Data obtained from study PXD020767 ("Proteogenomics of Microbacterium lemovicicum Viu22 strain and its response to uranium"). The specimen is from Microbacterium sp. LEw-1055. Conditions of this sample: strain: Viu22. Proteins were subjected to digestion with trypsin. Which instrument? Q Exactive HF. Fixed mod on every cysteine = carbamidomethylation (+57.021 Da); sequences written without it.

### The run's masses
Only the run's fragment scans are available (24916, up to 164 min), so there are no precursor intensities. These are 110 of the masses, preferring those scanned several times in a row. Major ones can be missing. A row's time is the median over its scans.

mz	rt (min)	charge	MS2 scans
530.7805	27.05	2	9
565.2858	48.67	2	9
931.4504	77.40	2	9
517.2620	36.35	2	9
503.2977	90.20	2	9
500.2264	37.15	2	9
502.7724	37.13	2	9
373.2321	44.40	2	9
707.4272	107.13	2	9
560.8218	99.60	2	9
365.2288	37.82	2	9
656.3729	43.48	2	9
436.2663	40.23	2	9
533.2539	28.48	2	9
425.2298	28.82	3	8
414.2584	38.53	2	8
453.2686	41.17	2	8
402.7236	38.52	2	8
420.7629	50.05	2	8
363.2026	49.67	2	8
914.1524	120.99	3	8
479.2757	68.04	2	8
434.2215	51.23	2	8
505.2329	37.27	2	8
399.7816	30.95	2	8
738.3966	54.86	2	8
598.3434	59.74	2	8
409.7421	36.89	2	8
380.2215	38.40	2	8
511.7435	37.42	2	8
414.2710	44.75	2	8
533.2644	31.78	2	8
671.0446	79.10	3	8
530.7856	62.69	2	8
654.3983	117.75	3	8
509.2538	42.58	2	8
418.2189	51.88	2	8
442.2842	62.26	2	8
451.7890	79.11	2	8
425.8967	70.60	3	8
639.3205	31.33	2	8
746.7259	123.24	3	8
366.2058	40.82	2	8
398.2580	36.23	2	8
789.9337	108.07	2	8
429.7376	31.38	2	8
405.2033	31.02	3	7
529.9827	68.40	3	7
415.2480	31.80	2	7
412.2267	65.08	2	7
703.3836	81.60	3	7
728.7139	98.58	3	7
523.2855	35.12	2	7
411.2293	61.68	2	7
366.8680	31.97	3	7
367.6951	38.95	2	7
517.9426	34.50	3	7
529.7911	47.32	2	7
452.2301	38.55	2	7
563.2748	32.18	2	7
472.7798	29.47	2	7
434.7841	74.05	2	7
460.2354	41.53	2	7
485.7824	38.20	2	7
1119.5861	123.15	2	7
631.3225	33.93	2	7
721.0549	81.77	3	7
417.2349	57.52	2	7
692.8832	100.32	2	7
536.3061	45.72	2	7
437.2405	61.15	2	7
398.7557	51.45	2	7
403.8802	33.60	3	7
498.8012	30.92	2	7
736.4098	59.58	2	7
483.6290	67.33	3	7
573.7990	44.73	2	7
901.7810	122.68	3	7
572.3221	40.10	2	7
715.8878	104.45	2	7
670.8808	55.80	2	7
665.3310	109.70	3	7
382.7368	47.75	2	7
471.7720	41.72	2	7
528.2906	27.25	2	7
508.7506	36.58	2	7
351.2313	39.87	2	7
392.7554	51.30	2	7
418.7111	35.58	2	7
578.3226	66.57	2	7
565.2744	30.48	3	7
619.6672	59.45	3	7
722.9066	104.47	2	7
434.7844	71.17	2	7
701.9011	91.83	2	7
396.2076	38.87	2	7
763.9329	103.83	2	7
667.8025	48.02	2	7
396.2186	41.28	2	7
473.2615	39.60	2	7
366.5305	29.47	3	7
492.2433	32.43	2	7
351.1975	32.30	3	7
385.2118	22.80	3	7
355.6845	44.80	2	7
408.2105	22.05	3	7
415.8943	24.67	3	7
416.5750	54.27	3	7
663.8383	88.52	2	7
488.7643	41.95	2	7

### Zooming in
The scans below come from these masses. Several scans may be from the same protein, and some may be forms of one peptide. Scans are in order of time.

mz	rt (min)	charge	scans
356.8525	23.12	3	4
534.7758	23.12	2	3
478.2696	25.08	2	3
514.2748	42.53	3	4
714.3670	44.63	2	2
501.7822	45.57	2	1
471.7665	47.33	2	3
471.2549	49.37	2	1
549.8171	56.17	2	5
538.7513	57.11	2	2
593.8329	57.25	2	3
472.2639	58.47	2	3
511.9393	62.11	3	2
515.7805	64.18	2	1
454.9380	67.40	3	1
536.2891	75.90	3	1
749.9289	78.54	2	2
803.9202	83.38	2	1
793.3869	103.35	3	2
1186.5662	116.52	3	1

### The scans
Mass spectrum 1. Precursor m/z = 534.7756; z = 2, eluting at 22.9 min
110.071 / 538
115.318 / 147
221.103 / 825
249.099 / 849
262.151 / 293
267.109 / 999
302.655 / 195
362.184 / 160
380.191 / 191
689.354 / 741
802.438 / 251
First choice: EHLAINESR
Conf.: good, 90%
Assignments: immonium H at 110.071, b2-H2O+ at 249.099, y2+ at 262.151, b2+ at 267.109, b3-H2O+ at 362.184, b3+ at 380.191, y6+ at 689.354, y7+ at 802.438

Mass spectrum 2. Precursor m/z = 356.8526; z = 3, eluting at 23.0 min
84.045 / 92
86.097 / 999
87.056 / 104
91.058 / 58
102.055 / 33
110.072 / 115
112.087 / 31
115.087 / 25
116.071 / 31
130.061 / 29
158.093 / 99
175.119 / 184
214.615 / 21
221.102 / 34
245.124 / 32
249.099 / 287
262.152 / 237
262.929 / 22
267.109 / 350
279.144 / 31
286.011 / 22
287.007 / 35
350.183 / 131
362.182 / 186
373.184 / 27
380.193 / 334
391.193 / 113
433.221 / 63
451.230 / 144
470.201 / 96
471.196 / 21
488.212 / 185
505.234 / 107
Same neutral mass as scan 1, at another charge and at about the same time. Shared peaks include scan 1's b2+, b3+ and y2+.
First choice: EHLAINESR
Conf.: firm, 99%
Assignments: immonium E-H2O at 84.045, immonium L/I at 86.097, immonium N at 87.056, a1+ at 102.055, immonium H at 110.072, immonium R-NH3 at 112.087, y1-NH3+ at 158.093, y1+ at 175.119, y2-NH3+ at 245.124, b2-H2O+ at 249.099, y2+ at 262.152, b2+ at 267.109, b3-H2O+ at 362.182, y3-H2O+ at 373.184, b3+ at 380.193, y3+ at 391.193, b4-H2O+ at 433.221, b4+ at 451.230, y4-NH3+ at 488.212, y4+ at 505.234

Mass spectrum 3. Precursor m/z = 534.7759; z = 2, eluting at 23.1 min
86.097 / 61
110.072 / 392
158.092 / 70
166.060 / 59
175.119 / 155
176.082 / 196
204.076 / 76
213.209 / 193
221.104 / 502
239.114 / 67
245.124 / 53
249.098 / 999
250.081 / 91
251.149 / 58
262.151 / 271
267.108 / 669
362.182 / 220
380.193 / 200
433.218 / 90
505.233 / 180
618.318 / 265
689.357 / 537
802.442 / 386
The same precursor as scan 1 and at about the same time. Recurring here: that scan's b2+, b3+, y2+, y6+ and y7+.
First choice: EHLAINESR
Conf.: firm, 99%
Assignments: immonium L/I at 86.097, immonium H at 110.072, y1-NH3+ at 158.092, y1+ at 175.119, a2+ at 239.114, y2-NH3+ at 245.124, b2-H2O+ at 249.098, internal HL at 251.149, y2+ at 262.151, b2+ at 267.108, b3-H2O+ at 362.182, b3+ at 380.193, b4-H2O+ at 433.218, y4+ at 505.233, y5+ at 618.318, y6+ at 689.357, y7+ at 802.442

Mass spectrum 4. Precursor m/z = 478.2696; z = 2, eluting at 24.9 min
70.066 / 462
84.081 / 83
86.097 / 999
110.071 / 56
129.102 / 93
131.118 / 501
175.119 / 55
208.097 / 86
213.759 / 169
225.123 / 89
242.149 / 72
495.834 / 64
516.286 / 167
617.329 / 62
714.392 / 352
First choice: LQPTGAGVGR
Conf.: good, 90%
Source protein: Phosphoglucosamine mutase (glmM, A0A147EV38, Microbacterium testaceum)
Assignments: immonium P at 70.066, immonium L/I at 86.097, y1+ at 175.119, b2-NH3+ at 225.123, b2+ at 242.149, y6+ at 516.286, y7+ at 617.329, y8+ at 714.392

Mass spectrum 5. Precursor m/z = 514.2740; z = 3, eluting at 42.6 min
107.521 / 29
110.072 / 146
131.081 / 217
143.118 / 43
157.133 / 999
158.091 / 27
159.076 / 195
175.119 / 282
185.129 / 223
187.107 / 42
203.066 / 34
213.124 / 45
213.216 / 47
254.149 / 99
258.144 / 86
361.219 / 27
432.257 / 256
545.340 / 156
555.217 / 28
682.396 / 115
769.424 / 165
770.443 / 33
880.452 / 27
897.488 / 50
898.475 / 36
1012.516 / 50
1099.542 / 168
First choice: ALSAVSDQSHIASVR
Conf.: firm, 99%
Assignments: immonium H at 110.072, internal SA-CO at 131.081, a2+ at 157.133, y1-NH3+ at 158.091, internal SA at 159.076, y1+ at 175.119, b2+ at 185.129, internal VS at 187.107, internal SD at 203.066, b3-H2O+ at 254.149, internal SAV at 258.144, y3+ at 361.219, y4+ at 432.257, y5+ at 545.340, y6+ at 682.396, y7+ at 769.424, y8-NH3+ at 880.452, y8+ at 897.488, y9+ at 1012.516, y10+ at 1099.542

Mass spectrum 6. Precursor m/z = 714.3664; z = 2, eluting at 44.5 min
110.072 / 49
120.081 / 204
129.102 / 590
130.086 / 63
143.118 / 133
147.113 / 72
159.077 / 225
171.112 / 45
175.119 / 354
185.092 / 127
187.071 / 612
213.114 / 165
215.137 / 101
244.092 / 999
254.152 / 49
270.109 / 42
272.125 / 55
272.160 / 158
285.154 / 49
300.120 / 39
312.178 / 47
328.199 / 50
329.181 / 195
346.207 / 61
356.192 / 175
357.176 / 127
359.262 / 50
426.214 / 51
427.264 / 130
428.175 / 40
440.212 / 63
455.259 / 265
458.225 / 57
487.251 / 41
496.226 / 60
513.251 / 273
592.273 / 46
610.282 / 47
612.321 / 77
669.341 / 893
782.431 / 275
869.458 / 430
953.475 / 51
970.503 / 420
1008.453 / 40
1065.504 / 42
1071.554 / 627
First choice: DAGLTTSIGVSNHR
Conf.: firm, 99%
Assignments: immonium H at 110.072, internal GL-CO at 143.118, a2+ at 159.077, internal GL at 171.112, y1+ at 175.119, b2+ at 187.071, internal LT at 215.137, b3+ at 244.092, internal GLT-H2O at 254.152, internal GLT at 272.160, y2+ at 312.178, a4+ at 329.181, b4+ at 357.176, b5-H2O+ at 440.212, b5+ at 458.225, y4-NH3+ at 496.226, y4+ at 513.251, y5+ at 612.321, y6+ at 669.341, y7+ at 782.431, y8+ at 869.458, y9-NH3+ at 953.475, y9+ at 970.503, y10+ at 1071.554

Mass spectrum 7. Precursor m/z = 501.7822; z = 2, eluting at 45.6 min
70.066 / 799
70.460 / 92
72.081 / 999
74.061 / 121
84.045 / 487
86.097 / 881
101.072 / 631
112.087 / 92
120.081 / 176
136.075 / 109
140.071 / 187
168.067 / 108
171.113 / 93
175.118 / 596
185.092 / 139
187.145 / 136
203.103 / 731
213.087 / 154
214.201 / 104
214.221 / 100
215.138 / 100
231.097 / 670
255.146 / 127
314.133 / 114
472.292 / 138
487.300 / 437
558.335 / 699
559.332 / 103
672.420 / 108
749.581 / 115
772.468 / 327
First choice: TETLAAQLR
Conf.: firm, 99%
Assignments: a1+ at 74.061, immonium E-H2O at 84.045, immonium L/I at 86.097, immonium Q at 101.072, immonium R-NH3 at 112.087, y1+ at 175.118, internal TL-CO at 187.145, a2+ at 203.103, b2-H2O+ at 213.087, internal TL at 215.138, b2+ at 231.097, b3-H2O+ at 314.133, y4+ at 487.300, y5+ at 558.335, y7+ at 772.468

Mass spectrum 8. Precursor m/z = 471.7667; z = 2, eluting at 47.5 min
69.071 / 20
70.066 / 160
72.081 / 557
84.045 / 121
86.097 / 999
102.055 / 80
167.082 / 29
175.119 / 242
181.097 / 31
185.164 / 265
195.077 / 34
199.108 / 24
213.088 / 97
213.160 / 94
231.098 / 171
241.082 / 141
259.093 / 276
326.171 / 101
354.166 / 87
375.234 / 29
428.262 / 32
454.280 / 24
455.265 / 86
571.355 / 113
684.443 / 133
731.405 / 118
First choice: EEIVPTVR
Conf.: firm, 99%
Assignments: immonium P at 70.066, immonium V at 72.081, immonium E-H2O at 84.045, immonium L/I at 86.097, a1+ at 102.055, y1+ at 175.119, internal PT-H2O at 181.097, internal IV-CO at 185.164, internal PT at 199.108, internal IV at 213.160, a2+ at 231.098, b2-H2O+ at 241.082, b2+ at 259.093, b3-H2O+ at 354.166, y3+ at 375.234, y4-H2O+ at 454.280, y4-NH3+ at 455.265, y5+ at 571.355, y6+ at 684.443

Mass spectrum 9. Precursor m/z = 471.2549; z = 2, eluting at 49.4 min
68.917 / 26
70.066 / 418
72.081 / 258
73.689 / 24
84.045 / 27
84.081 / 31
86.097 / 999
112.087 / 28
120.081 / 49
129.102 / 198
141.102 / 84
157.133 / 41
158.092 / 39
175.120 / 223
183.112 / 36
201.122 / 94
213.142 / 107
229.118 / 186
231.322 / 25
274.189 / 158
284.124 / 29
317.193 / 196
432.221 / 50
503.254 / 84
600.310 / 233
First choice: LDLPADAAR
Conf.: firm, 99%
Assignments: immonium P at 70.066, immonium L/I at 86.097, immonium R-NH3 at 112.087, y1-NH3+ at 158.092, y1+ at 175.120, a2+ at 201.122, b2+ at 229.118, internal PAD at 284.124, y3+ at 317.193, y4+ at 432.221, y5+ at 503.254, y6+ at 600.310

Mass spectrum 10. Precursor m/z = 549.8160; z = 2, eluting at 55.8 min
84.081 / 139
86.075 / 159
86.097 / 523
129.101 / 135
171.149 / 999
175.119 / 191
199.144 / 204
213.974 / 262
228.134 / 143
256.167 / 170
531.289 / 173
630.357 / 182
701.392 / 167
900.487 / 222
First choice: VVGAAAVGDLAR
Conf.: firm, 99%
Assignments: immonium L/I at 86.097, a2+ at 171.149, y1+ at 175.119, b2+ at 199.144, internal VGA at 228.134, b3+ at 256.167, y5+ at 531.289, y6+ at 630.357, y7+ at 701.392, y10+ at 900.487

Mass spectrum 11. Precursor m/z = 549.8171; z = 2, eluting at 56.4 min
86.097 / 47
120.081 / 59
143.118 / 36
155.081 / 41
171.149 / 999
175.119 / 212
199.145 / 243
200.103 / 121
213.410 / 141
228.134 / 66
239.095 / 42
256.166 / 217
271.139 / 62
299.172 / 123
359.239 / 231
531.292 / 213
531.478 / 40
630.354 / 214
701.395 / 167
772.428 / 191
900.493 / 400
Same precursor as scan 10. The peaks in common include scan 10's b2+, b3+, y1+, y5+, y6+, y7+ and y10+.
First choice: VVGAAAVGDLAR
Conf.: firm, 99%
Assignments: immonium L/I at 86.097, a2+ at 171.149, y1+ at 175.119, b2+ at 199.145, internal GAA at 200.103, internal VGA at 228.134, b3+ at 256.166, internal GAAA at 271.139, internal VGAA at 299.172, y3+ at 359.239, y5+ at 531.292, y6+ at 630.354, y7+ at 701.395, y8+ at 772.428, y10+ at 900.493

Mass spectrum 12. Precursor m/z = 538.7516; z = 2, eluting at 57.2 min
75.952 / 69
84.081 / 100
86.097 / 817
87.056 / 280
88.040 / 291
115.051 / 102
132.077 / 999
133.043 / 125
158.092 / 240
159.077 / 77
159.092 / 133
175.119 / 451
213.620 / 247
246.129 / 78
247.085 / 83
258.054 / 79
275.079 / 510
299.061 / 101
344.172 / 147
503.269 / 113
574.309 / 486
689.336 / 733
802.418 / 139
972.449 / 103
First choice: NCLDAAAWR
Conf.: firm, 99%
Source protein: a variant or close relative of UDP-glucose 6-dehydrogenase (DC432_05145, A0A2T7WQZ0, Microbacterium testaceum)
Assignments: immonium L/I at 86.097, a1+ at 87.056, immonium D at 88.040, immonium C(cam) at 133.043, y1-NH3+ at 158.092, immonium W at 159.092, y1+ at 175.119, a2+ at 247.085, b2-NH3+ at 258.054, b2+ at 275.079, y2-NH3+ at 344.172, y4+ at 503.269, y5+ at 574.309, y6+ at 689.336, y7+ at 802.418

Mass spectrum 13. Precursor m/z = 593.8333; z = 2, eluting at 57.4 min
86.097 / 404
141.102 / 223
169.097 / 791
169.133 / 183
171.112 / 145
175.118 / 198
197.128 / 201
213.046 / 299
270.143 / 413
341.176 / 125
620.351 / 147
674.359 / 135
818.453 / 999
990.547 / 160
First choice: VPATPTGAVFAR
Conf.: good, 90%
Assignments: internal PA-CO at 141.102, internal PA at 169.097, a2+ at 169.133, internal AV at 171.112, y1+ at 175.118, b2+ at 197.128, internal PAT at 270.143, y6+ at 620.351, y8+ at 818.453, y10+ at 990.547

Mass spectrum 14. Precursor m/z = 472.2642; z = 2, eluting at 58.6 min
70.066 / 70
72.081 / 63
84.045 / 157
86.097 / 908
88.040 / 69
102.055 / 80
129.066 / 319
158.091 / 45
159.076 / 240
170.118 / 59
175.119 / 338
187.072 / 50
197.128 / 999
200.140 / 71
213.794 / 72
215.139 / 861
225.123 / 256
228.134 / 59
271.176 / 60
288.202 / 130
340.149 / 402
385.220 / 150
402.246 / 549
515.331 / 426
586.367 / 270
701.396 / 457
First choice: EIDAINLR
Conf.: firm, 99%
Source protein: UDP-glucose 6-dehydrogenase (DC432_05145, A0A2T7WQZ0, Microbacterium testaceum)
Assignments: immonium E-H2O at 84.045, immonium L/I at 86.097, immonium D at 88.040, a1+ at 102.055, y1-NH3+ at 158.091, internal DA-CO at 159.076, y1+ at 175.119, internal DA at 187.072, internal IN-CO at 200.140, a2+ at 215.139, b2-H2O+ at 225.123, internal IN at 228.134, y2-NH3+ at 271.176, y2+ at 288.202, b3-H2O+ at 340.149, y3-NH3+ at 385.220, y3+ at 402.246, y4+ at 515.331, y5+ at 586.367, y6+ at 701.396

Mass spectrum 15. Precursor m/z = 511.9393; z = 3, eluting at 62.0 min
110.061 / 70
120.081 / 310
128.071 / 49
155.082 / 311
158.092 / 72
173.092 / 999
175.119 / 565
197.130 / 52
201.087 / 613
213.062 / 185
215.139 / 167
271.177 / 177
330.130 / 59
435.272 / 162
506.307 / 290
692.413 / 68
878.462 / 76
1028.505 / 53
First choice: AEELGRGESVAFLR
Conf.: firm, 99%
Source protein: UDP-glucose 6-dehydrogenase (DC432_05145, A0A2T7WQZ0, Microbacterium testaceum)
Assignments: immonium F at 120.081, y1-NH3+ at 158.092, a2+ at 173.092, y1+ at 175.119, b2+ at 201.087, y2-NH3+ at 271.177, b3+ at 330.130, y3+ at 435.272, y4+ at 506.307, y6+ at 692.413, y8+ at 878.462, b10+ at 1028.505

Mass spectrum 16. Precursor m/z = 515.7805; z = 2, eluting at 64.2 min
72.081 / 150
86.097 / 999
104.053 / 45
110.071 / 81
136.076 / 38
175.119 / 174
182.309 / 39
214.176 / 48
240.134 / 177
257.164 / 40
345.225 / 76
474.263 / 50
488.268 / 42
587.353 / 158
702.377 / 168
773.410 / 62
First choice: GSLADLEAVR
Conf.: firm, 99%
Source protein: indole-3-glycerol-phosphate synthase (RSA3_15995, A0A147F3L7, Microbacterium testaceum)
Assignments: immonium V at 72.081, immonium L/I at 86.097, y1+ at 175.119, b3-H2O+ at 240.134, y2-NH3+ at 257.164, y3+ at 345.225, y4+ at 474.263, y5+ at 587.353, y6+ at 702.377, y7+ at 773.410

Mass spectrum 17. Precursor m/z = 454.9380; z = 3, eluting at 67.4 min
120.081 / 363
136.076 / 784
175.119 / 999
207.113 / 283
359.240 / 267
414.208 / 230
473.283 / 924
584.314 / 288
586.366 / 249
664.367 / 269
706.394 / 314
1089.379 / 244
First choice: RPGPLANALNAIR
Conf.: good, 90%
Assignments: y1+ at 175.119, y3+ at 359.240, y4+ at 473.283, y5+ at 586.366, b7+ at 706.394

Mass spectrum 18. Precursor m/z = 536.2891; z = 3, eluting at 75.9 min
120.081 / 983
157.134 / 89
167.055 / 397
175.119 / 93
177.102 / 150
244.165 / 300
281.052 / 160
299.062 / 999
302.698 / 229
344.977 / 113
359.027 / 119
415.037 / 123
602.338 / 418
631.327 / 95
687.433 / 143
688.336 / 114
First choice: RFLGAGIGFGGGCLPK
Conf.: good, 90%
Source protein: UDP-glucose 6-dehydrogenase (DC432_05145, A0A2T7WQZ0, Microbacterium testaceum)
Assignments: immonium F at 120.081, y2+ at 244.165, b6+ at 602.338, y6+ at 631.327, y7+ at 688.336

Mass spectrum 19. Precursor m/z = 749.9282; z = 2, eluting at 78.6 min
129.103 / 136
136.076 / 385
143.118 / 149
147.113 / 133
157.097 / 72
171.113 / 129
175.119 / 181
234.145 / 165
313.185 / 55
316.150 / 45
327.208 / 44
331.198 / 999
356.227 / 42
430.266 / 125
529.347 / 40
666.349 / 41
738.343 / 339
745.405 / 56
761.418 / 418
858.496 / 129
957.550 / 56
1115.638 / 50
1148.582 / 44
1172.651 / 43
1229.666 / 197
First choice: VGIGGSAVITDVVPSK
Conf.: firm, 99%
Assignments: a2+ at 129.103, internal GI-CO at 143.118, y1+ at 147.113, b2+ at 157.097, internal GI at 171.113, y2+ at 234.145, y3-H2O+ at 313.185, internal TDV at 316.150, b4+ at 327.208, y3+ at 331.198, y4+ at 430.266, y7+ at 745.405, y8+ at 858.496, y9+ at 957.550, y11+ at 1115.638, y12+ at 1172.651, y13+ at 1229.666

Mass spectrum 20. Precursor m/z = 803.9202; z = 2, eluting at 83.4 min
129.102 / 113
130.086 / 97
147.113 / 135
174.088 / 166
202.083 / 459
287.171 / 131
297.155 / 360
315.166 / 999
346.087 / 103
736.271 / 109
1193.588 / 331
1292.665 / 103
First choice: NSLVVDDDYQVLVK
Conf.: good, 90%
Assignments: y1-H2O+ at 129.102, y1-NH3+ at 130.086, y1+ at 147.113, a2+ at 174.088, b2+ at 202.083, a3+ at 287.171, b3-H2O+ at 297.155, b3+ at 315.166, internal DDD at 346.087, y10+ at 1193.588, y11+ at 1292.665

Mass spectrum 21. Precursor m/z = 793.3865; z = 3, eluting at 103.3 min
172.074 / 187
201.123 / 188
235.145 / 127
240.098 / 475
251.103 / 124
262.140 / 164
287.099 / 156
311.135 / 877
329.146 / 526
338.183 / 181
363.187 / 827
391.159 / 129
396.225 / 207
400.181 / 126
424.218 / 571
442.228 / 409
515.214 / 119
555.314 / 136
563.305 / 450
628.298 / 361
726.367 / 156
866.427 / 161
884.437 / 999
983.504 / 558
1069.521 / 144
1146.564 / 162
First choice: EQAIINGDIDYYVGTYSITDK
Conf.: good, 95%
Source protein: ABC transporter substrate-binding protein (MTE01_06400, A0A4Y3QHR8, Microbacterium testaceum)
Assignments: internal SI at 201.123, b2-H2O+ at 240.098, internal YS at 251.103, y2+ at 262.140, internal NGD at 287.099, b3-H2O+ at 311.135, b3+ at 329.146, y3+ at 363.187, internal INGD at 400.181, b4-H2O+ at 424.218, b4+ at 442.228, b5+ at 555.314, y5+ at 563.305, y8-H2O+ at 866.427, y8+ at 884.437, y9+ at 983.504, b10+ at 1069.521, y10+ at 1146.564

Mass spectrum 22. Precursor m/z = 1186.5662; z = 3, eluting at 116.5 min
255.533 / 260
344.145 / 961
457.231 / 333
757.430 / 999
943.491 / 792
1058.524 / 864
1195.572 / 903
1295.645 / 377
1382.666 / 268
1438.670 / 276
First choice: [Acetyl]-SDVLIDRPELDSLGQYEFGWHDADAAGALAQR
Conf.: good, 90%
Assignments: b3+ at 344.145, b4+ at 457.231, y8+ at 757.430, y10+ at 943.491, y11+ at 1058.524, y12+ at 1195.572, b11+ at 1295.645, b12+ at 1382.666, y14+ at 1438.670

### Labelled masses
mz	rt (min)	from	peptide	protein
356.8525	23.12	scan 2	EHLAINESR	-
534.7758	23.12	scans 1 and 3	EHLAINESR	-
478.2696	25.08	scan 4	LQPTGAGVGR	glmM
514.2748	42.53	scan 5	ALSAVSDQSHIASVR	-
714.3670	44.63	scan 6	DAGLTTSIGVSNHR	-
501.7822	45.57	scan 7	TETLAAQLR	-
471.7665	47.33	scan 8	EEIVPTVR	-
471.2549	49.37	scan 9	LDLPADAAR	-
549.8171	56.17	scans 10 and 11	VVGAAAVGDLAR	-
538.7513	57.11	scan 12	NCLDAAAWR	a variant or close relative of UDP-glucose 6-dehydrogenase (A0A2T7WQZ0)
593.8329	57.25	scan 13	VPATPTGAVFAR	-
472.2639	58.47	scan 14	EIDAINLR	UDP-glucose 6-dehydrogenase (A0A2T7WQZ0)
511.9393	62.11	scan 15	AEELGRGESVAFLR	UDP-glucose 6-dehydrogenase (A0A2T7WQZ0)
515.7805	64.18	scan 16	GSLADLEAVR	indole-3-glycerol-phosphate synthase (A0A147F3L7)
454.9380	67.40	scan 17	RPGPLANALNAIR	-
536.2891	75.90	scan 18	RFLGAGIGFGGGCLPK	UDP-glucose 6-dehydrogenase (A0A2T7WQZ0)
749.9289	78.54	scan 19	VGIGGSAVITDVVPSK	-
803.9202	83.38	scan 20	NSLVVDDDYQVLVK	-
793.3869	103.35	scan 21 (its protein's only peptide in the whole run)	EQAIINGDIDYYVGTYSITDK	ABC transporter substrate-binding protein (A0A4Y3QHR8) (rests on one peptide)
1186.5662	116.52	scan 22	[Acetyl]-SDVLIDRPELDSLGQYEFGWHDADAAGALAQR	-

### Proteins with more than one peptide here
- Scans 12, 14, 15 and 18: 4 peptides of UDP-glucose 6-dehydrogenase (DC432_05145, A0A2T7WQZ0, Microbacterium testaceum) or of its close relatives.